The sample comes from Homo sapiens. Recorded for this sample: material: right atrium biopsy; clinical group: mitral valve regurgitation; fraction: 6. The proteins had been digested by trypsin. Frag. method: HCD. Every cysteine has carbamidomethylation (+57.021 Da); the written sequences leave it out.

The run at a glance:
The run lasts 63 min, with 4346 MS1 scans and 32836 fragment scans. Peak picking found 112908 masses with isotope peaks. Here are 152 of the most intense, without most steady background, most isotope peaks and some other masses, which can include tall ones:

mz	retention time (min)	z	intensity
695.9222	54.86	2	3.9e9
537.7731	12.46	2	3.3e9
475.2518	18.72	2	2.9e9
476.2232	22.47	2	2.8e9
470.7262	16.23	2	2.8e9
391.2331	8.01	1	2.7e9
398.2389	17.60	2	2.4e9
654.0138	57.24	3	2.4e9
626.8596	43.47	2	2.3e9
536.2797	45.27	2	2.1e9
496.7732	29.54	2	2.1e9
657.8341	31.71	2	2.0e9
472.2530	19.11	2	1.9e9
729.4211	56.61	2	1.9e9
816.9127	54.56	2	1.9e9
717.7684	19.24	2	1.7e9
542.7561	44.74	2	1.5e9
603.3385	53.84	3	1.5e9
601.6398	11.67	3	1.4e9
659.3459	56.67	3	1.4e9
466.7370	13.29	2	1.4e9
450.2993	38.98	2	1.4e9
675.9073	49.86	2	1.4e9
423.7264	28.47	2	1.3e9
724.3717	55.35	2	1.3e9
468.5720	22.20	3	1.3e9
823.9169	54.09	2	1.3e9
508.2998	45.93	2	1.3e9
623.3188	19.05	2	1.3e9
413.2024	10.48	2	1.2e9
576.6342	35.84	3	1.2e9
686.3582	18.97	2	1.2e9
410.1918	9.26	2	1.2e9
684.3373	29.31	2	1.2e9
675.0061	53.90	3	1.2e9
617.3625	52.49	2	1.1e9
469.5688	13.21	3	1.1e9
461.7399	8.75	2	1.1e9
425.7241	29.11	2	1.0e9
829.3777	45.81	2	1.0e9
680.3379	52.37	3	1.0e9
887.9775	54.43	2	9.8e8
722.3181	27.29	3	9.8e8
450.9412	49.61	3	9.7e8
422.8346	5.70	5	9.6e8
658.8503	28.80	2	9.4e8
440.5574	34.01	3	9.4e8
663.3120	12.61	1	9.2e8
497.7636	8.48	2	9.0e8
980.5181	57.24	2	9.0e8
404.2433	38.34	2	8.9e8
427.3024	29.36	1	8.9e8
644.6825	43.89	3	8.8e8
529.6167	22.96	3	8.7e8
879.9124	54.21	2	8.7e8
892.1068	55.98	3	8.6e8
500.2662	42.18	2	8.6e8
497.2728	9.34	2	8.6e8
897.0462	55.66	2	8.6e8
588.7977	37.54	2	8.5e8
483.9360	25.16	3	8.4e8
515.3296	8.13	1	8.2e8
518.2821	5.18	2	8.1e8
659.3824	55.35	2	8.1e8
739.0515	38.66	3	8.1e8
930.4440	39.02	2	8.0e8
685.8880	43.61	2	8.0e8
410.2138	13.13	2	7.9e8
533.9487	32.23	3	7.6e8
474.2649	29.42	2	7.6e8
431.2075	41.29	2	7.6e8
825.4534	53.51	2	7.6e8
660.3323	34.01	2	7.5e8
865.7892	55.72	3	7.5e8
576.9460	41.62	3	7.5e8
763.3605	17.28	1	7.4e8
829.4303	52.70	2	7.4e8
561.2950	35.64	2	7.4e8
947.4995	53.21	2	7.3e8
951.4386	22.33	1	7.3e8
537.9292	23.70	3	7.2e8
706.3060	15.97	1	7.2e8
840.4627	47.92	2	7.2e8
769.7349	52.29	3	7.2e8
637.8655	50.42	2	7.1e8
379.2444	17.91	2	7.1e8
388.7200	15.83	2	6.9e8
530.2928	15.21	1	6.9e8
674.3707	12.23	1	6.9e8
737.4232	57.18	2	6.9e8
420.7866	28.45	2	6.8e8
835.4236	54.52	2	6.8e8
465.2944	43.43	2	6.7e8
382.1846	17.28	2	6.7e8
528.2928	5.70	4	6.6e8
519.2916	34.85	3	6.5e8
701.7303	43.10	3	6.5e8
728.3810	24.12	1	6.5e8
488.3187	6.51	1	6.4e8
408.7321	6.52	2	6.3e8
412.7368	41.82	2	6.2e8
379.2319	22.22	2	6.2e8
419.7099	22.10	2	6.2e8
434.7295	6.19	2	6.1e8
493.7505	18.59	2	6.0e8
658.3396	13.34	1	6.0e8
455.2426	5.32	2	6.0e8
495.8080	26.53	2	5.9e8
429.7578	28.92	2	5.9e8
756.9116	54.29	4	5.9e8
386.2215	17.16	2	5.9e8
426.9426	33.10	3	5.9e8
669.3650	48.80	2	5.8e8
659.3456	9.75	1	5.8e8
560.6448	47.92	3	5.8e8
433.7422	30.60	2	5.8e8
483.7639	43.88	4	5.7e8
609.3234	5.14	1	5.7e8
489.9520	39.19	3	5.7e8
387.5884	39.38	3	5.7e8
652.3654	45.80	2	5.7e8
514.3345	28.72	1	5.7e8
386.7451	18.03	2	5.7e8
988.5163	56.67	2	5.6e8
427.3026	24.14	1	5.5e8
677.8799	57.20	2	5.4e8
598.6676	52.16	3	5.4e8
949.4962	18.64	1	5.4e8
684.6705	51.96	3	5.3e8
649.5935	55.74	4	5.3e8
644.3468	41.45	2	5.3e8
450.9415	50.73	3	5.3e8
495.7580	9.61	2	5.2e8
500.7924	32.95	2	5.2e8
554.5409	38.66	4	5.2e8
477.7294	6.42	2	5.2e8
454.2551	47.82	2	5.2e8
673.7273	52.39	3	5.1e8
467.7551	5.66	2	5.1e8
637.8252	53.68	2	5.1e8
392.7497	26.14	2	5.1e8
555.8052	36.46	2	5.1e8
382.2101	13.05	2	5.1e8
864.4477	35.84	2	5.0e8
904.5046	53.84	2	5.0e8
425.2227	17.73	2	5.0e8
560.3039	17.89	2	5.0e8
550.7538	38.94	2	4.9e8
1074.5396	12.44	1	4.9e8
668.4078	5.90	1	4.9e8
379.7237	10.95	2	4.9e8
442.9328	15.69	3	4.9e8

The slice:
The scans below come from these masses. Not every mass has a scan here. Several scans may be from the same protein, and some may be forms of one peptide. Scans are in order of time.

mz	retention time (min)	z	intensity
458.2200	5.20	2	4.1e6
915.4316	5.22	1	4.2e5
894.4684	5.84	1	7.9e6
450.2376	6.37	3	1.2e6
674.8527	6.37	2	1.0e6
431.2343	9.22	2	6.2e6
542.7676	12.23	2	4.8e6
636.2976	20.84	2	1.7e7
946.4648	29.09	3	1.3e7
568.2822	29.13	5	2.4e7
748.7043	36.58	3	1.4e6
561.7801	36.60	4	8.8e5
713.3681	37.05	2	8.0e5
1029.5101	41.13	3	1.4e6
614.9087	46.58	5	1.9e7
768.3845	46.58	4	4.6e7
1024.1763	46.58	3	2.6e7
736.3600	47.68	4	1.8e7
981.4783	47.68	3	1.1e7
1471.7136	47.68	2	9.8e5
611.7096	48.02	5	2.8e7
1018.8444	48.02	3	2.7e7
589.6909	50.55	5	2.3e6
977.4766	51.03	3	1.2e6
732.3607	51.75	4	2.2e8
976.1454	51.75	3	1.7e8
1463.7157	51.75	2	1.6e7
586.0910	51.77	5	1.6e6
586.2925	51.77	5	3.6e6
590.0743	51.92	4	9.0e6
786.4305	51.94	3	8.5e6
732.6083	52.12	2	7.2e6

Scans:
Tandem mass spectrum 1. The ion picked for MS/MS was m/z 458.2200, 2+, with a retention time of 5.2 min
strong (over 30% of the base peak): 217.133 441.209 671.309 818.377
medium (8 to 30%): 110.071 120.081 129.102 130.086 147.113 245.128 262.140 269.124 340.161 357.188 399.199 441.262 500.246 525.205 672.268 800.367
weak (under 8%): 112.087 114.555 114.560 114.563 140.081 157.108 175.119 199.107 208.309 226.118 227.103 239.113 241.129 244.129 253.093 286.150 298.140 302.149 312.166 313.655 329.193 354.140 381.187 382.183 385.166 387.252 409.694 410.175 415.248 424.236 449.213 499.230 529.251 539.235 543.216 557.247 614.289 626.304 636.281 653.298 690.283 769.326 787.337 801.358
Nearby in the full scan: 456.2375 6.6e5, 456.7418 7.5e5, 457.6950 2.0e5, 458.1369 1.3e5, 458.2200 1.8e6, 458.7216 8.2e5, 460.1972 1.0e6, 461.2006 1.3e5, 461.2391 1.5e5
Suggested sequence: PFGNTHN(+0.98)K
Match confidence: 99%
Assignments: {"y7": 818.38, "y6": 671.31, "a2": 217.13, "y3": 399.20, "y1-H2O": 129.10, "imm(H)": 110.07, "y2": 262.14, "imm(F)": 120.08, "b2": 245.13, "y7-H2O": 800.37, "y1": 147.11, "y1-NH3": 130.09, "y4": 500.25, "y7-NH3": 801.36, "internal HN(+0.98)": 253.09, "y6-H2O": 653.30, "internal GNTH": 410.18, "y5": 614.29, "b7^2": 385.17, "b7": 769.33, "y7^2": 409.69, "y3-H2O": 381.19, "internal THN(+0.98)": 354.14, "parent-H2O^2": 449.21, "b5-H2O": 499.23, "internal TH": 239.11, "b3": 302.15, "y2-H2O": 244.13}

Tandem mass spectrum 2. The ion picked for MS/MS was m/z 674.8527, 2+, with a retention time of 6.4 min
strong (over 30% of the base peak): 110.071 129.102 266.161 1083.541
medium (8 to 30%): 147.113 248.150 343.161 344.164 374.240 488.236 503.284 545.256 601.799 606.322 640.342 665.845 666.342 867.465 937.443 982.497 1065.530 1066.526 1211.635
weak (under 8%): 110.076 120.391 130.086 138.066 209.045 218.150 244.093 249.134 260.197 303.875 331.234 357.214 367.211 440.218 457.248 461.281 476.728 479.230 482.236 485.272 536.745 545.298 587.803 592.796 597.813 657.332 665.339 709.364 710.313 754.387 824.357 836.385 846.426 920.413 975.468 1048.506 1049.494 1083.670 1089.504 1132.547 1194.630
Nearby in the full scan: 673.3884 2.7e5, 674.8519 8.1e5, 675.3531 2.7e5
Suggested sequence: HKTDLNHENLK
Match confidence: 99%
Assignments: {"imm(H)": 110.07, "y9": 1083.54, "y1-H2O": 129.10, "b2": 266.16, "y10": 1211.64, "b9^2": 545.26, "b2-H2O": 248.15, "y10^2": 606.32, "parent-NH3^2": 666.34, "parent-H2O^2": 665.85, "y9-NH3": 1066.53, "y3": 374.24, "y9-H2O": 1065.53, "y7": 867.47, "internal DLN": 343.16, "b10^2": 601.80, "y8": 982.50, "y5": 640.34, "y1": 147.11, "b8^2": 488.24, "y4": 503.28, "y6": 754.39, "y2": 260.20, "b8": 975.47, "b9": 1089.50, "b6": 709.36, "b4": 482.24, "y1-NH3": 130.09, "y10-NH3^2": 597.81, "b7": 846.43, "b9-NH3^2": 536.75, "y4-H2O": 485.27, "b10-H2O^2": 592.80, "internal EN": 244.09, "b8-H2O^2": 479.23, "y3-NH3": 357.21, "b3": 367.21, "b2-NH3": 249.13}

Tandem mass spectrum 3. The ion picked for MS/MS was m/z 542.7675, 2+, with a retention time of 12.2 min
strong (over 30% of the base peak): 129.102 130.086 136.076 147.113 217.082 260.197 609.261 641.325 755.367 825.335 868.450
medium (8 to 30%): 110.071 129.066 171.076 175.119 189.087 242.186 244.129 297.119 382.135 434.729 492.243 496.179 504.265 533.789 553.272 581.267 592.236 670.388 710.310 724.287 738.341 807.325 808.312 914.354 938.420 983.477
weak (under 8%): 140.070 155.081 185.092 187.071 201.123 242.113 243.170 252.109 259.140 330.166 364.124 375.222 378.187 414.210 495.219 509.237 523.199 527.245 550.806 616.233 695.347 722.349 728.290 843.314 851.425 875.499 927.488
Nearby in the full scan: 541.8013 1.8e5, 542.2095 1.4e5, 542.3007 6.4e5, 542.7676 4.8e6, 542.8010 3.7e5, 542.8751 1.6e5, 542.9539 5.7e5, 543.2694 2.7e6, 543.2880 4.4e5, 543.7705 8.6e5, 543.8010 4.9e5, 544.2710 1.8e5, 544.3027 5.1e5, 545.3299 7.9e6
Against scan 2, this peptide measures about 264.17 Da lighter. Shared peaks include that scan's y1 and y2. Shifted by that mass: scan 2's b9 to 825.34 (b7 here).
Suggested sequence: TDLNHEN(+0.98)LK
Match confidence: 99%
Assignments: {"y2": 260.20, "b7": 825.34, "y1": 147.11, "y1-H2O": 129.10, "b2": 217.08, "y1-NH3": 130.09, "y6": 755.37, "y5": 641.33, "y7": 868.45, "a2": 189.09, "internal HEN(+0.98)": 382.14, "y4": 504.27, "imm(H)": 110.07, "b7-NH3": 808.31, "internal NHEN(+0.98)": 496.18, "y7^2": 434.73, "b5": 581.27, "y8^2": 492.24, "y2-H2O": 242.19, "a5": 553.27, "y8": 983.48, "b7-H2O": 807.33, "b6": 710.31, "b8": 938.42, "y6-NH3": 738.34, "y3": 375.22, "internal HEN(+0.98)L": 495.22, "internal NH": 252.11, "y6^2": 378.19, "b3": 330.17, "internal HEN(+0.98)-H2O": 364.12, "y2-NH3": 243.17, "y7-NH3": 851.43}

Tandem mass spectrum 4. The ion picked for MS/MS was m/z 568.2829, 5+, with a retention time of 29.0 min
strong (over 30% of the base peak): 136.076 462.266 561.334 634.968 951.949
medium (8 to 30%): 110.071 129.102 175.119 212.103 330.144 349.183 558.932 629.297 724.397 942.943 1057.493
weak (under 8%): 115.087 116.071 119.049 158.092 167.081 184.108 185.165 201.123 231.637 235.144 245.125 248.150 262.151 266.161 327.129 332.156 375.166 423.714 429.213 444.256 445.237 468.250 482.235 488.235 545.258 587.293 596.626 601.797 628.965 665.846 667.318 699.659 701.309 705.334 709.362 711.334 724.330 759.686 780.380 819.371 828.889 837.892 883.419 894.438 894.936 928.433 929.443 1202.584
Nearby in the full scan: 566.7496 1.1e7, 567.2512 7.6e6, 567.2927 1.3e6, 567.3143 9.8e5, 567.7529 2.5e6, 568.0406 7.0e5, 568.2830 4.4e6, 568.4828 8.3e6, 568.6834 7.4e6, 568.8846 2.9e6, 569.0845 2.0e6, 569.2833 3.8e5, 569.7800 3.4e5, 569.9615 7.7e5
Relative to scan 2, this peptide measures about 1488.69 Da heavier. Shared peaks include scan 2's b2, b4, b6, b8^2, b9^2 and b10^2.
Suggested sequence: HKTDLNHENLKGGDDLDPNYVLSSR
Match confidence: 99%
Assignments: {"y4": 462.27, "imm(Y)": 136.08, "b17^3": 634.97, "y5": 561.33, "b17^2": 951.95, "y3": 349.18, "internal PN": 212.10, "imm(H)": 110.07, "y6": 724.40, "b15^3": 558.93, "b17-H2O^2": 942.94, "b19^2": 1057.49, "y1": 175.12, "b19^3": 705.33, "b16^2+i": 894.94, "b2": 266.16, "b16^2": 894.44, "b8^2": 488.24, "b15^2": 837.89, "b16^3": 596.63, "y4-H2O": 444.26, "b18^3": 667.32, "b3^2": 184.11, "b7^2": 423.71, "b4": 482.24, "b10^2": 601.80, "y3-NH3": 332.16, "y8^2": 468.25, "y2": 262.15, "y2-NH3": 245.13, "b15-H2O^2": 828.89, "internal PNY": 375.17, "b14^2": 780.38, "b9^2": 545.26, "b20^3": 759.69, "y4^2": 231.64, "internal DPN": 327.13, "b6": 709.36, "y1-NH3": 158.09, "b11^2": 665.85, "b2-H2O": 248.15, "y4-NH3": 445.24, "internal LS": 201.12, "b10": 1202.58}

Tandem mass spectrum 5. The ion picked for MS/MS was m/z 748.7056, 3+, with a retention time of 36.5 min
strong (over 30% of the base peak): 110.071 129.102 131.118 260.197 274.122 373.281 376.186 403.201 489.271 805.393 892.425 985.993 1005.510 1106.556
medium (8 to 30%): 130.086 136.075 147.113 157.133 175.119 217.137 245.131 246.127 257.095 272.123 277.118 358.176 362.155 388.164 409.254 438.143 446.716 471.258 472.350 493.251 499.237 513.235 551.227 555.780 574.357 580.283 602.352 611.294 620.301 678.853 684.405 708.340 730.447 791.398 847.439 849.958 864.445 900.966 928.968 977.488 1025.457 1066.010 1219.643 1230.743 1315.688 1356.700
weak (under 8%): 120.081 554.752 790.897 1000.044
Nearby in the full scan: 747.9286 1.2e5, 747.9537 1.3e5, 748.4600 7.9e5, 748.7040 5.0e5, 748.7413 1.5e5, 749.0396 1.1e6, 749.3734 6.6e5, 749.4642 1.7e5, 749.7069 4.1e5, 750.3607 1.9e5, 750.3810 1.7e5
Suggested sequence: LCNYLSHHLTISPQSGNFR
Match confidence: 99%
Assignments: {"y7": 805.39, "y8": 892.43, "y10": 1106.56, "y17^2": 985.99, "y7^2": 403.20, "b2": 274.12, "y9": 1005.51, "imm(H)": 110.07, "y11": 1219.64, "y5": 580.28, "y18^2": 1066.01, "y12": 1356.70, "b8": 1025.46, "b8^2": 513.24, "b10^2": 620.30, "a2": 246.13, "b10-H2O^2": 611.29, "y1": 175.12, "y16^2": 928.97, "b3": 388.16, "y15^2": 847.44, "y6": 708.34, "y17-NH3^2": 977.49, "y12^2": 678.85, "y4": 493.25, "imm(Y)": 136.08, "internal CNY": 438.14, "b4": 551.23, "y14^2+i": 791.40, "y8^2": 446.72, "internal SHH": 362.16, "y14^2": 790.90, "imm(F)": 120.08}

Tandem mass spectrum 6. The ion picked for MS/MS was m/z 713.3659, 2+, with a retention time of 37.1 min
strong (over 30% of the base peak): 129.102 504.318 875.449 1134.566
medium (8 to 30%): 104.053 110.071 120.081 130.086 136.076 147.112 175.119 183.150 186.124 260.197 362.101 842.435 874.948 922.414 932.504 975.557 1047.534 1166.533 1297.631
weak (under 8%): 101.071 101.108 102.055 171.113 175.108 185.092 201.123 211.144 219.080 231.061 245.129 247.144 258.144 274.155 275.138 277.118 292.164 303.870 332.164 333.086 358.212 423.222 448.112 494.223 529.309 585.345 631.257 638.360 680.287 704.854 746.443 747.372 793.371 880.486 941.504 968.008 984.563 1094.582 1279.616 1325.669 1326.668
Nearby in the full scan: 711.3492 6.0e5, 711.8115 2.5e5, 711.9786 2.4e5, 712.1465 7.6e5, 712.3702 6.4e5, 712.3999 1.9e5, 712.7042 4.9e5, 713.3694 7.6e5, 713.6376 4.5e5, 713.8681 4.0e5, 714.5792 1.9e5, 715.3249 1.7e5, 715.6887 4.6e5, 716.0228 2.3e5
Suggested sequence: KYSDADIEPFLK
Match confidence: 99%
Assignments: {"y1-H2O": 129.10, "y4": 504.32, "y10": 1134.57, "y1": 147.11, "y1-NH3": 130.09, "b8": 922.41, "y11": 1297.63, "imm(F)": 120.08, "y2": 260.20, "imm(Y)": 136.08, "y8": 932.50, "b10": 1166.53, "y9": 1047.53, "b11": 1279.62, "internal PF": 245.13, "b6": 680.29, "parent-NH3^2": 704.85, "b2": 292.16, "imm(E)": 102.06, "b7": 793.37, "internal PFL": 358.21, "b2-NH3": 275.14, "y6": 746.44, "b4": 494.22, "b2-H2O": 274.16, "a1": 101.11}

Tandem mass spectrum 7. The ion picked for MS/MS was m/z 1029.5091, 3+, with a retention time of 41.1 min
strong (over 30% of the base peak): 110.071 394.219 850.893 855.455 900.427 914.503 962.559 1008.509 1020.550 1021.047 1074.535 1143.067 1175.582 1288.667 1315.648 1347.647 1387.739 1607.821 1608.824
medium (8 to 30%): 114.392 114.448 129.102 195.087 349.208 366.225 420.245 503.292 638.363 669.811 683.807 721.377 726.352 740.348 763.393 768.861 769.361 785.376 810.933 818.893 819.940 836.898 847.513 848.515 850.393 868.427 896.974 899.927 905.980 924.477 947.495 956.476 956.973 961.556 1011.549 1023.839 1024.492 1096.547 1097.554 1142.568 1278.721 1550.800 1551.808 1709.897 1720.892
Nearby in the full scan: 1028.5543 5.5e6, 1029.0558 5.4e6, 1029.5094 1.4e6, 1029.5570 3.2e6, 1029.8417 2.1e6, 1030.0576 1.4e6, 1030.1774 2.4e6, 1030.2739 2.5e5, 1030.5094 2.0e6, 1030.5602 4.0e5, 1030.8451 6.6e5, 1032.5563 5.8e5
Suggested sequence: KAGHPFM(+15.99)W(+15.99)NQHLGYVLTCPSNLGTGLR
Match confidence: 35%
Assignments: {"y9": 914.50, "y11": 1175.58, "y12": 1288.67, "b4": 394.22, "y15+i": 1608.82, "y10": 1074.54, "y15": 1607.82, "y20-NH3^2": 1143.07, "b15^2+i": 900.43, "b14^2+i": 850.89, "imm(H)": 110.07, "y13": 1387.74, "b15^2": 899.93, "b7": 785.38, "b16^2+i": 956.97, "b14^2": 850.39, "b11^2": 683.81, "parent-NH3^3": 1023.84, "b12^2": 740.35, "b13^2+i": 769.36, "y16": 1720.89, "internal GH": 195.09, "b16^2": 956.48, "b13^2": 768.86, "a4": 366.23, "y14+i": 1551.81, "b7-CH4SO": 721.38, "y14": 1550.80, "y20-H2O^2": 1142.57, "y5": 503.29}

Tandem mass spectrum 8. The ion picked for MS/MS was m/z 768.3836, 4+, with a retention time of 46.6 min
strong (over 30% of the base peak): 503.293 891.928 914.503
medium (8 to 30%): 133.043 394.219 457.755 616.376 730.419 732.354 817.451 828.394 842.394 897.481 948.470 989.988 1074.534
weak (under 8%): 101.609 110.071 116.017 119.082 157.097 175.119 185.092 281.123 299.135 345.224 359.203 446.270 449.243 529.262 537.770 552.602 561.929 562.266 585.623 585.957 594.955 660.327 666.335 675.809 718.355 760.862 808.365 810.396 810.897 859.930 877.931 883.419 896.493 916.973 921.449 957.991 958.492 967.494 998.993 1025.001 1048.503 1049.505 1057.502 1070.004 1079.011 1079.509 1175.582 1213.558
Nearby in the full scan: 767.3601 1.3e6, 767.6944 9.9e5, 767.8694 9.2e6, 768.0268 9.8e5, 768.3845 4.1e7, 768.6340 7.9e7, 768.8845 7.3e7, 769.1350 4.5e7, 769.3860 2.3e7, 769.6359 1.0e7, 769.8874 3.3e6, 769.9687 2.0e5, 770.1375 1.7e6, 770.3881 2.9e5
Suggested sequence: KAGHPFM(+15.99)WNQHLGYVLTCPSNLGTGLR
Match confidence: 99%
Assignments: {"y9": 914.50, "y5": 503.29, "b15^2": 891.93, "imm(C(cam))": 133.04, "b14^2": 842.39, "y9^2": 457.76, "y7": 730.42, "y8": 817.45, "b17-H2O^2": 989.99, "b16^2": 948.47, "y6": 616.38, "b4": 394.22, "y9-NH3": 897.48, "y10": 1074.53, "b12^2": 732.35, "y9-H2O": 896.49, "b13^2": 760.86, "b17^2": 998.99, "b18^2+i": 1079.51, "y10^2": 537.77, "internal PSN": 299.14, "y11": 1175.58, "b14^3+i": 562.27, "b11^2": 675.81, "internal PS-CO": 157.10, "internal PS": 185.09, "y4": 446.27, "y1": 175.12, "b18^2": 1079.01, "b18-H2O^2": 1070.00, "imm(H)": 110.07, "y9-NH3^2": 449.24, "internal PSN-H2O": 281.12, "y3": 345.22, "b17^3": 666.34, "b14^3": 561.93, "b15-NH3^2": 883.42, "y10-NH3": 1057.50, "b10": 1213.56, "b15^3": 594.96, "y10-NH3^2": 529.26}

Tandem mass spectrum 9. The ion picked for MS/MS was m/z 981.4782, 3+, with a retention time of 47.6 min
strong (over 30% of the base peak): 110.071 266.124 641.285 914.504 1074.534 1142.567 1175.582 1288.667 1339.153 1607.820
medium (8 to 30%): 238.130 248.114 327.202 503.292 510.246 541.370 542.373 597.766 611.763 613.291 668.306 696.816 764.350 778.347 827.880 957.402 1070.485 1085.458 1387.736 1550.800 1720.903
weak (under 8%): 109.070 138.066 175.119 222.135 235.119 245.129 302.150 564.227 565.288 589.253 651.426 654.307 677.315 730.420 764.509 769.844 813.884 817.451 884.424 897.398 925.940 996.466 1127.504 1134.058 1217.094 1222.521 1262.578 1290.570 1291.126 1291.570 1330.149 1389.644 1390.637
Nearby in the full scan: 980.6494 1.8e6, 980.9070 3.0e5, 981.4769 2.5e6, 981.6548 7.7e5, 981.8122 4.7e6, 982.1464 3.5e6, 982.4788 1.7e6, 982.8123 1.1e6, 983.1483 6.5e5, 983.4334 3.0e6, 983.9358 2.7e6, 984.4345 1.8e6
Relative to scan 8, this peptide measures about 128.09 Da lighter. The peaks in common include scan 8's y1, y5, y7, y8, y9, y10 and y11. Shifted by that mass, divided by the ion's charge: scan 8's b4 to 266.12 (b3 here), b10 to 1085.46 (b9 here), b11^2 to 611.76 (b10^2 here), b12^2 to 668.31 (b11^2 here), b13^2 to 696.82 (b12^2 here).
Suggested sequence: AGHPFM(+15.99)WNQHLGYVLTCPSNLGTGLR
Match confidence: 90%
Runners-up: AGHPFMW(+15.99)NQHLGYVLTCPSNLGTGLR [10%]
The fragments leave the site open.
Assignments under the best match: {"b3": 266.12, "imm(H)": 110.07, "y9": 914.50, "y11": 1175.58, "y12": 1288.67, "y15": 1607.82, "y10": 1074.53, "y23^2": 1339.15, "b13^2": 778.35, "y13": 1387.74, "b10^2": 611.76, "b14^2": 827.88, "b12^2": 696.82, "b3-H2O": 248.11, "b9": 1085.46, "b8": 957.40, "b5": 510.25, "y16": 1720.90, "b11^2": 668.31, "y14": 1550.80, "y5": 503.29, "a3": 238.13, "y8": 817.45, "y23-H2O^2": 1330.15, "internal HP": 235.12, "y1": 175.12, "b15^2": 884.42, "b16-H2O^2": 925.94, "internal PF": 245.13, "y21^2": 1217.09, "y7": 730.42, "b10": 1222.52}

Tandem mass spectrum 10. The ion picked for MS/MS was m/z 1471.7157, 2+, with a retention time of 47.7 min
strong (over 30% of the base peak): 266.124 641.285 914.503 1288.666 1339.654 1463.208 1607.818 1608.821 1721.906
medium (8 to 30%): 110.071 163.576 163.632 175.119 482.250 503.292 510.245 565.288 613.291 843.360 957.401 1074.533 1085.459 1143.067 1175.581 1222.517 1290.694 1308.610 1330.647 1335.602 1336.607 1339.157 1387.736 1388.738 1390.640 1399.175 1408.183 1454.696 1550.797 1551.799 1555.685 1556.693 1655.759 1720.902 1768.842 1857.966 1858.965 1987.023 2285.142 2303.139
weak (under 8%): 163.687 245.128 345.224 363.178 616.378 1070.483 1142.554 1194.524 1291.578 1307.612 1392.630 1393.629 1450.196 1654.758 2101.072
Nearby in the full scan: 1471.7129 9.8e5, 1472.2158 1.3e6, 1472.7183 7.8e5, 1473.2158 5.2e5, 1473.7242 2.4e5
The same neutral mass as scan 9, at another charge and at about the same time. Recurring here: that scan's y10, y11, y12, y13, y14, y15, y16 and y23^2.
Suggested sequence: AGHPFM(+15.99)WNQHLGYVLTCPSNLGTGLR
Match confidence: 95%
Runners-up: AGHPFMW(+15.99)NQHLGYVLTCPSNLGTGLR [5%]
The fragments leave the site open.
Assignments under the best match: {"y15+i": 1608.82, "parent-NH3^2": 1463.21, "y9": 914.50, "y15": 1607.82, "y12": 1288.67, "b3": 266.12, "y16+i": 1721.91, "y10": 1074.53, "b5": 510.25, "y11": 1175.58, "y13+i": 1388.74, "b11+i": 1336.61, "y13": 1387.74, "b8": 957.40, "b10": 1222.52, "b11": 1335.60, "y16": 1720.90, "y5": 503.29, "y23-NH3^2": 1330.65, "y1": 175.12, "b9": 1085.46, "imm(H)": 110.07, "y24-NH3^2": 1399.18, "y17": 1857.97, "b13+i": 1556.69, "y14+i": 1551.80, "b7": 843.36, "y23^2": 1339.16, "a5": 482.25, "y14": 1550.80, "a11+i": 1308.61, "b13": 1555.69, "b14": 1654.76, "b12+i": 1393.63, "a11": 1307.61, "internal PF": 245.13, "y6": 616.38, "b4": 363.18, "a10": 1194.52, "b12": 1392.63, "y3": 345.22}

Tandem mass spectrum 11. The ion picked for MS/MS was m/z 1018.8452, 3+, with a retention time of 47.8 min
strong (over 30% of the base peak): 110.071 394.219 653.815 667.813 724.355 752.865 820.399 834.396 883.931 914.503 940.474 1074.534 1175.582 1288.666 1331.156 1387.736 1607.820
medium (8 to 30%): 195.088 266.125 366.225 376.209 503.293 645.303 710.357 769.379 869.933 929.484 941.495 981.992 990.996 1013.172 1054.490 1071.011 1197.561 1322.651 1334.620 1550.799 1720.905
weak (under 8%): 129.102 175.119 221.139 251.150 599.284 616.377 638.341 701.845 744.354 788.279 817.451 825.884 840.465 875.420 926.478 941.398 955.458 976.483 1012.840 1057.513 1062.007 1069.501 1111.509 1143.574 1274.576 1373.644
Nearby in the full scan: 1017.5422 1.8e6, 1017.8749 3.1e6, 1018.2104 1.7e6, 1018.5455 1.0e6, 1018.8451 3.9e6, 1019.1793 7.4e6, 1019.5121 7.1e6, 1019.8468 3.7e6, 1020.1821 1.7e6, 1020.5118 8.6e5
Relative to scan 8, this peptide measures about 15.99 Da lighter. Shared peaks include that scan's b4, y1, y5, y6, y8, y9, y10 and y11. Moved by the same mass, divided by the ion's charge: that scan's b10 to 1197.56, b11^2 to 667.81, b12^2 to 724.36, b13^2 to 752.87, b14^2 to 834.40.
Suggested sequence: KAGHPFMWNQHLGYVLTCPSNLGTGLR
Match confidence: 99%
Assignments: {"y9": 914.50, "y11": 1175.58, "b4": 394.22, "y12": 1288.67, "y15": 1607.82, "b15^2": 883.93, "y10": 1074.53, "b14^2": 834.40, "b11^2": 667.81, "b12^2": 724.36, "y23^2": 1331.16, "b13^2": 752.87, "y13": 1387.74, "imm(H)": 110.07, "b16^2": 940.47, "b10": 1197.56, "y16": 1720.91, "internal GH": 195.09, "b17-H2O^2": 981.99, "y14": 1550.80, "parent-NH3^3": 1013.17, "internal QH": 266.13, "y5": 503.29, "a4": 366.23, "b17^2": 991.00, "y23-NH3^2": 1322.65, "b18^2": 1071.01, "b11": 1334.62, "b7": 769.38, "b4-H2O": 376.21, "y17^2": 929.48, "b9": 1069.50, "y1": 175.12, "b8": 955.46, "b10^2": 599.28, "y10-NH3": 1057.51, "y8": 817.45, "b14-NH3^2": 825.88, "b6": 638.34, "b18-H2O^2": 1062.01, "y6": 616.38, "b15-NH3^2": 875.42, "b13-NH3^2": 744.35, "parent-H2O^3": 1012.84, "internal HL": 251.15, "y20^2": 1143.57}

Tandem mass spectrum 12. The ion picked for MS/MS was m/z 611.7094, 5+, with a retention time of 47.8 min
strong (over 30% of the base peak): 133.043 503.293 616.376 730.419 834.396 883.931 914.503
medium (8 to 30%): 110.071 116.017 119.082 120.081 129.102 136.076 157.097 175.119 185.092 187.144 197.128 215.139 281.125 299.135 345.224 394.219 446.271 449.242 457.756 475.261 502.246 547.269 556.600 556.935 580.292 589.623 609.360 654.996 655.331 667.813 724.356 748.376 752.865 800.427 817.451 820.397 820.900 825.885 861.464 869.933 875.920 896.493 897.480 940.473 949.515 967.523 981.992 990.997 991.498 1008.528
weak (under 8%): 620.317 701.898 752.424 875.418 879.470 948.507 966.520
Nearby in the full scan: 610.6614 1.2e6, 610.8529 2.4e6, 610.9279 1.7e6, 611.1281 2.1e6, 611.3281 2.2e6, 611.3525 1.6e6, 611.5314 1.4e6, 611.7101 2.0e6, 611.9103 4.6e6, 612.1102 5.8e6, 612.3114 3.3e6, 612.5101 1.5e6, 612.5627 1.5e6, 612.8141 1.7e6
Same neutral mass as scan 11, in a different charge state and at about the same time. The peaks in common include scan 11's b15^2, b16^2, b17^2, y1, y5, y6, y8 and y9.
Suggested sequence: KAGHPFMWNQHLGYVLTCPSNLGTGLR
Match confidence: 99%
Assignments: {"y5": 503.29, "b15^2": 883.93, "imm(C(cam))": 133.04, "y9": 914.50, "b14^2": 834.40, "y7": 730.42, "y6": 616.38, "b16^2": 940.47, "y9-NH3": 897.48, "y8": 817.45, "b4": 394.22, "b17-H2O^2": 981.99, "b14^3+i": 556.94, "y9^2": 457.76, "b14^3": 556.60, "b13^2": 752.87, "internal PSN": 299.14, "internal LT-CO": 187.14, "imm(H)": 110.07, "b3-H2O^2": 120.08, "b12^2": 724.36, "imm(Y)": 136.08, "b17^2+i": 991.50, "y4": 446.27, "y9-H2O": 896.49, "internal PS-CO": 157.10, "internal LT": 215.14, "y1": 175.12, "b15^3": 589.62, "b11^2": 667.81, "b15-NH3^2+i": 875.92, "b14-NH3^2": 825.89, "internal PSN-H2O": 281.13, "internal PS": 185.09, "y8-NH3": 800.43, "internal LT-H2O": 197.13, "y9-NH3^2": 449.24, "b13^3": 502.25, "y3": 345.22, "b17^2": 991.00, "b15-NH3^2": 875.42}

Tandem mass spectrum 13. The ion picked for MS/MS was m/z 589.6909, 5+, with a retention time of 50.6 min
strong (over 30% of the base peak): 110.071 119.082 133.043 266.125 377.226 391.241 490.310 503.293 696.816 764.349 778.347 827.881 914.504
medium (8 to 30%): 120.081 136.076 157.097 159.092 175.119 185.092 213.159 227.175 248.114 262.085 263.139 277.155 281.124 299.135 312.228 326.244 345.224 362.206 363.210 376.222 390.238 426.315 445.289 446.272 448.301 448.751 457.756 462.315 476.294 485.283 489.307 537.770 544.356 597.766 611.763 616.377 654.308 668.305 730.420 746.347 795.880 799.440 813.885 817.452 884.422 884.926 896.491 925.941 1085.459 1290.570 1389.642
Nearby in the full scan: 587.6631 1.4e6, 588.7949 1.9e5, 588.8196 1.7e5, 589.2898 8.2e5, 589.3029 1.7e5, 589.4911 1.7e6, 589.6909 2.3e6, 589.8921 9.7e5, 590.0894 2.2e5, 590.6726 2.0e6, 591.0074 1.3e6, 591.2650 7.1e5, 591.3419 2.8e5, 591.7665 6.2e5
Suggested sequence: AGHPFM(+15.99)WNQHLGYVLTCPSNLGTGLR at M+2
Match confidence: 65%
Runners-up: AGHPFMW(+15.99)NQHLGYVLTCPSNLGTGLR at M+2 [30%]
The fragments leave the site open.
Assignments under the best match: {"y5": 503.29, "b13^2": 778.35, "b3": 266.13, "b14^2": 827.88, "b12^2": 696.82, "imm(H)": 110.07, "y9": 914.50, "imm(C(cam))": 133.04, "imm(Y)": 136.08, "y3": 345.22, "y4": 446.27, "b10^2": 611.76, "y5-H2O": 485.28, "b11^2": 668.31, "internal TC": 262.09, "internal YVL": 376.22, "y7": 730.42, "internal PSN": 299.14, "y6": 616.38, "y9^2": 457.76, "y1": 175.12, "y9-H2O^2": 448.75, "y9-H2O": 896.49, "b16-H2O^2": 925.94, "b15^2+i": 884.93, "y8-H2O": 799.44, "internal PS-CO": 157.10, "b15^2": 884.42, "y8": 817.45, "imm(W)": 159.09, "b9": 1085.46, "internal PSN-H2O": 281.12, "b3-H2O": 248.11, "internal PS": 185.09, "internal YV": 263.14, "internal VL": 213.16, "imm(F)": 120.08, "y10^2": 537.77}

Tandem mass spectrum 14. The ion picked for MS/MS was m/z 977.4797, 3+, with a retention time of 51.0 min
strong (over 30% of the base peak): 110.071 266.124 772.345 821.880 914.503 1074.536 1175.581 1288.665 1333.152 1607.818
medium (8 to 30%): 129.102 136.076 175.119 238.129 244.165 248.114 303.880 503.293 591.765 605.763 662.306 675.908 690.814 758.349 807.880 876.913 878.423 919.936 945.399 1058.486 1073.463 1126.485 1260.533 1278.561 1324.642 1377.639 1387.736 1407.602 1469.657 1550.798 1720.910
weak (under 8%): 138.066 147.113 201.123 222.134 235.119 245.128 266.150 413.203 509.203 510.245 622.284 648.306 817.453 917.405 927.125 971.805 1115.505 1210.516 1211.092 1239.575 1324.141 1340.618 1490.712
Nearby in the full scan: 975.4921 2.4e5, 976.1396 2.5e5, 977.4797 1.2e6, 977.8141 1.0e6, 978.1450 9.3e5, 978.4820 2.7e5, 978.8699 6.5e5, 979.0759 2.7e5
Against scan 9, this peptide measures about 12.00 Da lighter. Shared peaks include that scan's y9, y10, y11, y12, y13, y14, y15 and y16. Moved by the same mass, divided by the ion's charge: that scan's b8 to 945.40, b9 to 1073.46, b10 to 1210.52, b10^2 to 605.76, b11^2 to 662.31.
Suggested sequence: AGHPFMW(+3.99)NQHLGYVLTCPSNLGTGLR
Match confidence: 85%
Assignments: {"b3": 266.12, "y9": 914.50, "imm(H)": 110.07, "y11": 1175.58, "y12": 1288.67, "y23^2": 1333.15, "y15": 1607.82, "y10": 1074.54, "b13^2": 772.35, "b14^2": 821.88, "y13": 1387.74, "b12^2": 690.81, "b10^2": 605.76, "b3-H2O": 248.11, "y23-NH3^2": 1324.64, "y16": 1720.91, "b8": 945.40, "b11^2": 662.31, "b15^2": 878.42, "b9": 1073.46, "y5": 503.29, "y14": 1550.80, "b16-H2O^2": 919.94, "imm(Y)": 136.08, "y1": 175.12, "a3": 238.13, "b10": 1210.52, "a8": 917.41, "parent-NH3^3": 971.81, "y8": 817.45, "y23-H2O^2": 1324.14, "internal PF": 245.13, "b5": 510.25, "internal HP": 235.12, "y21^2": 1211.09}

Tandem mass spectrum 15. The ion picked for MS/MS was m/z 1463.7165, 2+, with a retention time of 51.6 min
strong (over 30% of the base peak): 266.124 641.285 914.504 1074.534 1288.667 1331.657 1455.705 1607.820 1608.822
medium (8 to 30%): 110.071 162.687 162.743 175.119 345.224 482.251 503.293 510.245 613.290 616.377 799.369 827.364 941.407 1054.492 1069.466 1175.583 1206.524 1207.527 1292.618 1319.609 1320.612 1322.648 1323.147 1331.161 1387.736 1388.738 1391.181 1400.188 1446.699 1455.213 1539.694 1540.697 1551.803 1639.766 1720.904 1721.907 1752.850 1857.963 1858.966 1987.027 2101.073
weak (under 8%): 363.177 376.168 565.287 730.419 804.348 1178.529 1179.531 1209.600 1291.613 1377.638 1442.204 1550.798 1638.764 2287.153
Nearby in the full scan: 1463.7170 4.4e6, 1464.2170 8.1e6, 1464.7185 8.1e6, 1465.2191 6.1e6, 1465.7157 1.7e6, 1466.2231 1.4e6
Relative to scan 14, the neutral mass is about 4.00 Da lighter. Recurring here: scan 14's y9, y10, y11, y12, y13, y14, y15 and y16. Moved by the same mass, divided by the ion's charge: scan 14's b8 to 941.41, b9 to 1069.47, b10 to 1206.52, y23^2 to 1331.16.
Suggested sequence: AGHPFMWNQHLGYVLTCPSNLGTGLR
Match confidence: 99%
Assignments: {"parent-NH3^2+i": 1455.71, "y9": 914.50, "y15+i": 1608.82, "b3": 266.12, "y15": 1607.82, "b6": 641.29, "y12": 1288.67, "y10": 1074.53, "b8": 941.41, "y11": 1175.58, "b11+i": 1320.61, "b5": 510.25, "y16+i": 1721.91, "b7": 827.36, "y1": 175.12, "y5": 503.29, "b10+i": 1207.53, "y17+i": 1858.97, "b10": 1206.52, "parent-NH3^2": 1455.21, "b9": 1069.47, "b11": 1319.61, "imm(H)": 110.07, "y23-NH3^2+i": 1323.15, "y13+i": 1388.74, "y13": 1387.74, "y16": 1720.90, "b14+i": 1639.77, "y17": 1857.96, "y24-NH3^2": 1391.18, "b13+i": 1540.70, "a7": 799.37, "y6": 616.38, "y14+i": 1551.80, "a6": 613.29, "y23^2": 1331.16, "a5": 482.25, "y23-NH3^2": 1322.65, "y3": 345.22, "b13": 1539.69, "b14": 1638.76, "y14": 1550.80, "a10+i": 1179.53, "a10": 1178.53, "internal PFM": 376.17, "b23^2": 1291.61, "b4": 363.18, "internal PFMWNQ": 804.35, "y7": 730.42}

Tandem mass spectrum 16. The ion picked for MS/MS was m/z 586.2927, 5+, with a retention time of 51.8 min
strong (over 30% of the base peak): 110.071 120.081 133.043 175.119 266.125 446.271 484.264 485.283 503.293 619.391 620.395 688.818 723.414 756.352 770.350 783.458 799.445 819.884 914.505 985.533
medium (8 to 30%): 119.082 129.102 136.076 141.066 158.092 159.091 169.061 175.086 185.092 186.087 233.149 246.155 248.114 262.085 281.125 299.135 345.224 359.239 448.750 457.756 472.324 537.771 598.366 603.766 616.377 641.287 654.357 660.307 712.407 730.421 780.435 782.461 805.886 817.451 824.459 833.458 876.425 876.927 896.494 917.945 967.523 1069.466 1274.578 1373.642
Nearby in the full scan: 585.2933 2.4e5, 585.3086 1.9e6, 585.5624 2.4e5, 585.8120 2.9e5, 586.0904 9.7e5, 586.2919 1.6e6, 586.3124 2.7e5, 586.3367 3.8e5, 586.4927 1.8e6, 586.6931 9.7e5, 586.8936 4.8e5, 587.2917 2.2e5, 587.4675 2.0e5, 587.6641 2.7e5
Suggested sequence: AGHPFMWNQHLGYVLTCPSNLGTGLR at M+1
Match confidence: 99%
Assignments: {"y5": 503.29, "b13^2": 770.35, "b3": 266.13, "b14^2": 819.88, "imm(H)": 110.07, "y9": 914.51, "b12^2": 688.82, "imm(C(cam))": 133.04, "y4": 446.27, "y5-H2O": 485.28, "y1": 175.12, "y8-H2O": 799.45, "imm(F)": 120.08, "y3": 345.22, "imm(Y)": 136.08, "y9-H2O": 896.49, "y9-H2O^2": 448.75, "b16-H2O^2": 917.95, "internal PSN": 299.14, "y9^2": 457.76, "y6": 616.38, "b11^2": 660.31, "b15^2+i": 876.93, "imm(W)": 159.09, "internal TC": 262.09, "b10^2": 603.77, "y7": 730.42, "y8": 817.45, "b15^2": 876.43, "y7-H2O": 712.41, "b9": 1069.47, "b6": 641.29, "y10^2": 537.77, "internal PSN-H2O": 281.13, "b3-H2O": 248.11, "y6-H2O": 598.37, "internal PS": 185.09, "y1-NH3": 158.09}

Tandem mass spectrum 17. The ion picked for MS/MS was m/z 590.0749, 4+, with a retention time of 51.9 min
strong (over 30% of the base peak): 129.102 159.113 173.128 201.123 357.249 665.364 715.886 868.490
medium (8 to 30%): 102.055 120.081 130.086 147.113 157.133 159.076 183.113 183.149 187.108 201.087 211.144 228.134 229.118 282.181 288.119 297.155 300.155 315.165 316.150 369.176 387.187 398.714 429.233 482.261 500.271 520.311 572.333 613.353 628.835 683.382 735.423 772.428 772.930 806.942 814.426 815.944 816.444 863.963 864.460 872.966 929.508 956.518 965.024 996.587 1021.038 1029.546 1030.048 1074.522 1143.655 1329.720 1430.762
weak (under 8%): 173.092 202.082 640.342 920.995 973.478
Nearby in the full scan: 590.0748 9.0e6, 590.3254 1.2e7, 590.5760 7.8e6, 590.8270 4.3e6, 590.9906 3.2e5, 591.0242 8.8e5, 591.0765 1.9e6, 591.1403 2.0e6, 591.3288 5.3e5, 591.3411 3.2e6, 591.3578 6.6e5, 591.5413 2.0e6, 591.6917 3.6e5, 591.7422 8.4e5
Suggested sequence: LSVEALNSLTGEFKGKYYPLK
Match confidence: 99%
Assignments: {"y12^2": 715.89, "y3": 357.25, "b2": 201.12, "internal SV-CO": 159.11, "a2": 173.13, "y11^2": 665.36, "y7": 868.49, "y1-H2O": 129.10, "y14^2+i": 816.44, "y15^2": 872.97, "y14^2": 815.94, "y1": 147.11, "internal VE": 229.12, "internal SV": 187.11, "y13^2+i": 772.93, "y13^2": 772.43, "b5-H2O": 482.26, "y15-NH3^2": 864.46, "internal SVEA": 387.19, "internal VEA": 300.16, "b5": 500.27, "y17^2": 965.02, "internal TGE": 288.12, "y18^2+i": 1030.05, "y8": 996.59, "b3-H2O": 282.18, "y9": 1143.66, "internal EA": 201.09, "internal SVE": 316.15, "y4": 520.31, "y12": 1430.76, "y9^2": 572.33, "internal PL-CO": 183.15, "y1-NH3": 130.09, "y17-NH3^2": 956.52, "y16^2": 929.51, "y18^2": 1029.55, "y11": 1329.72, "y15-H2O^2": 863.96, "internal TG": 159.08, "y5": 683.38, "imm(F)": 120.08, "y18-NH3^2": 1021.04, "internal PL": 211.14, "b4": 429.23, "internal LNS-H2O": 297.16, "b8": 814.43, "b6": 613.35, "b2-H2O": 183.11, "internal LNS": 315.17, "internal LN": 228.13, "imm(E)": 102.06, "y14-H2O^2": 806.94, "internal NS": 202.08, "y16-NH3^2": 921.00, "internal EA-CO": 173.09}

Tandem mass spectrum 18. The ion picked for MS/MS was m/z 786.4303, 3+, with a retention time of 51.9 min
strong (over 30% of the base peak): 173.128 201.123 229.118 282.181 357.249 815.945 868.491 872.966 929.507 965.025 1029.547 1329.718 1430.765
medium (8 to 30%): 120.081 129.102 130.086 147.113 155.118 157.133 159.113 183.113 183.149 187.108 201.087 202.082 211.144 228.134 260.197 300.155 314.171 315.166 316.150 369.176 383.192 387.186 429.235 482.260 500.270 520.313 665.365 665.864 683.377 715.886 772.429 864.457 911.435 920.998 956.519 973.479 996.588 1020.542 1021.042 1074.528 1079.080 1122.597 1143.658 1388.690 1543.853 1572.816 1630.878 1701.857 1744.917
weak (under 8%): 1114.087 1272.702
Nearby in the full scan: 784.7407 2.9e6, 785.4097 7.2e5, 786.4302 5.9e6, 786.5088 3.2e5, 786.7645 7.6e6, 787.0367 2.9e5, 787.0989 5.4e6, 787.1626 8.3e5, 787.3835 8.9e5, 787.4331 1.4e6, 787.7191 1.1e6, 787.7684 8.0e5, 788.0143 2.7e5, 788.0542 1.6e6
The same neutral mass as scan 17, at another charge and at about the same time. Recurring here: that scan's y12, y12^2, y13^2, y14^2, y15^2, y16^2, y17^2 and y18^2.
Suggested sequence: LSVEALNSLTGEFKGKYYPLK
Match confidence: 99%
Assignments: {"y3": 357.25, "y17^2": 965.03, "b2": 201.12, "y18^2": 1029.55, "y15^2": 872.97, "y16^2": 929.51, "y12": 1430.77, "b3-H2O": 282.18, "a2": 173.13, "y11": 1329.72, "internal VE": 229.12, "y7": 868.49, "y14^2": 815.95, "internal SV-CO": 159.11, "y18-NH3^2": 1021.04, "y19^2": 1079.08, "y20^2": 1122.60, "y1-H2O": 129.10, "y4": 520.31, "internal VEA": 300.16, "y1": 147.11, "internal SV": 187.11, "y9": 1143.66, "y12^2": 715.89, "internal SVE": 316.15, "y18-H2O^2": 1020.54, "internal SVEA": 387.19, "b2-H2O": 183.11, "y15-NH3^2": 864.46, "b5-H2O": 482.26, "y8": 996.59, "y17-NH3^2": 956.52, "imm(F)": 120.08, "internal PL-CO": 183.15, "internal LNS": 315.17, "internal EA": 201.09, "internal PL": 211.14, "y13^2": 772.43, "y14": 1630.88, "y5": 683.38, "y13": 1543.85, "b5": 500.27, "y16-NH3^2": 921.00, "y15": 1744.92, "internal LN": 228.13, "internal NS": 202.08, "y2": 260.20, "y11^2+i": 665.86, "b4": 429.24, "y11^2": 665.37, "y1-NH3": 130.09, "internal EAL": 314.17, "y20-NH3^2": 1114.09, "y10": 1272.70}

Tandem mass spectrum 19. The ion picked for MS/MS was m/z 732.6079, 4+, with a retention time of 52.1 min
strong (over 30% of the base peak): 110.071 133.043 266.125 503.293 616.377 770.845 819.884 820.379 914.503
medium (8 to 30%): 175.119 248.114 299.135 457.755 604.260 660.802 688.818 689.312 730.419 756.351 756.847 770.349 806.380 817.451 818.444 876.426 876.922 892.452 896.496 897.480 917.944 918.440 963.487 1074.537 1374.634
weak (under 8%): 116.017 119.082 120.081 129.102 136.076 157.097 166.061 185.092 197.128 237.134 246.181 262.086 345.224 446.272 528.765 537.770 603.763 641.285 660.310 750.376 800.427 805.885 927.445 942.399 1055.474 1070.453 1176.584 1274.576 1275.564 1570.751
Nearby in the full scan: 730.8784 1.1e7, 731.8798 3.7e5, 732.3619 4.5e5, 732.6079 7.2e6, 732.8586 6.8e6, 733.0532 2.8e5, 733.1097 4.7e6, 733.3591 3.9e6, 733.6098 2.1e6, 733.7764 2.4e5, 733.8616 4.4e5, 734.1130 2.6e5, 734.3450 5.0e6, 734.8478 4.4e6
Compared with scan 15, the neutral mass is about 0.98 Da heavier. Shared peaks include that scan's b6, y1, y3, y5, y6, y7, y9 and y10. Shifted by that mass: that scan's b8 to 942.40, b9 to 1070.45.
Suggested sequence: AGHPFMWN(+0.98)QHLGYVLTCPSNLGTGLR
Match confidence: 90%
Runners-up: AGHPFMWNQ(+0.98)HLGYVLTCPSNLGTGLR [10%]
The fragments leave the site open.
Assignments under the best match: {"y9": 914.50, "y5": 503.29, "b13^2": 770.85, "b14^2": 820.38, "b3": 266.13, "imm(H)": 110.07, "imm(C(cam))": 133.04, "y6": 616.38, "b25^3": 918.44, "y7": 730.42, "b12^2": 689.31, "y9-NH3": 897.48, "y8": 817.45, "y9^2": 457.76, "b15^2": 876.92, "y1": 175.12, "b10^2": 604.26, "y10": 1074.54, "y9-H2O": 896.50, "b11^2": 660.80, "b3-H2O": 248.11, "internal PSN": 299.14, "imm(F)": 120.08, "internal PS-CO": 157.10, "b6": 641.29, "y4": 446.27, "internal PS": 185.09, "b9": 1070.45, "y10^2": 537.77, "y3": 345.22, "imm(Y)": 136.08, "b16^2": 927.45, "b8": 942.40, "y10-H2O^2": 528.77, "y8-NH3": 800.43, "internal TC": 262.09}

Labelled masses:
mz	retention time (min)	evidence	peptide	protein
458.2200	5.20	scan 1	PFGNTHN(+0.98)K	CKM
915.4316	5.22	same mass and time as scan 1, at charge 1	PFGNTHN(+0.98)K	CKM
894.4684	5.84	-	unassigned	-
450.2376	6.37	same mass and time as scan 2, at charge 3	HKTDLNHENLK	CKM
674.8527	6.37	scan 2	HKTDLNHENLK	CKM
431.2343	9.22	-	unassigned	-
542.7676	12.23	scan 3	TDLNHEN(+0.98)LK	CKM
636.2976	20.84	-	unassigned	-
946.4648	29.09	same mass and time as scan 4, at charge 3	HKTDLNHENLKGGDDLDPNYVLSSR	CKM
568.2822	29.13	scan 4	HKTDLNHENLKGGDDLDPNYVLSSR	CKM
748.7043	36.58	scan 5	LCNYLSHHLTISPQSGNFR	PAIP1
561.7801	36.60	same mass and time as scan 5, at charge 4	LCNYLSHHLTISPQSGNFR	PAIP1
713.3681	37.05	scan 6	KYSDADIEPFLK	CKAP5
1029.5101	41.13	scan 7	KAGHPFM(+15.99)W(+15.99)NQHLGYVLTCPSNLGTGLR (only a guess)	CKM, if the peptide is right
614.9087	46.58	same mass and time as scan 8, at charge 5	KAGHPFM(+15.99)WNQHLGYVLTCPSNLGTGLR	CKM
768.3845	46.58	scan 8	KAGHPFM(+15.99)WNQHLGYVLTCPSNLGTGLR	CKM
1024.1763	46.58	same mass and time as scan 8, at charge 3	KAGHPFM(+15.99)WNQHLGYVLTCPSNLGTGLR	CKM
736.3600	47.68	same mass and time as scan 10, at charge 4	AGHPFM(+15.99)WNQHLGYVLTCPSNLGTGLR (site uncertain)	CKM
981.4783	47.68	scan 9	AGHPFM(+15.99)WNQHLGYVLTCPSNLGTGLR (site uncertain)	CKM
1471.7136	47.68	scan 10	AGHPFM(+15.99)WNQHLGYVLTCPSNLGTGLR (site uncertain)	CKM
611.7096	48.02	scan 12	KAGHPFMWNQHLGYVLTCPSNLGTGLR	CKM
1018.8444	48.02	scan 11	KAGHPFMWNQHLGYVLTCPSNLGTGLR	CKM
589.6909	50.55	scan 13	AGHPFM(+15.99)WNQHLGYVLTCPSNLGTGLR at M+2 (site uncertain)	CKM
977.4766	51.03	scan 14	AGHPFMW(+3.99)NQHLGYVLTCPSNLGTGLR	CKM
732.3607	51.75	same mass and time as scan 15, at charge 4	AGHPFMWNQHLGYVLTCPSNLGTGLR	CKM
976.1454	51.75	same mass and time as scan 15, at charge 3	AGHPFMWNQHLGYVLTCPSNLGTGLR	CKM
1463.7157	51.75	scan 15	AGHPFMWNQHLGYVLTCPSNLGTGLR	CKM
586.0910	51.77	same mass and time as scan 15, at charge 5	AGHPFMWNQHLGYVLTCPSNLGTGLR	CKM
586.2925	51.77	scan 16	AGHPFMWNQHLGYVLTCPSNLGTGLR at M+1	CKM
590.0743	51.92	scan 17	LSVEALNSLTGEFKGKYYPLK	CKM
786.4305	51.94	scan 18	LSVEALNSLTGEFKGKYYPLK	CKM
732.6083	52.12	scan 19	AGHPFMWN(+0.98)QHLGYVLTCPSNLGTGLR (site uncertain)	CKM

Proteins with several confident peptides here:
- Scans 1, 2, 3, 4, 8, 9, 10, 11, 12, 13, 14, 15, 16, 17, 18 and 19: 7 peptides of Creatine kinase M-type (CKM, P06732). These scans cover residues 2-9, 106-130, 157-177 and 266-292 of its 381 residues. Scan 7 may belong here too.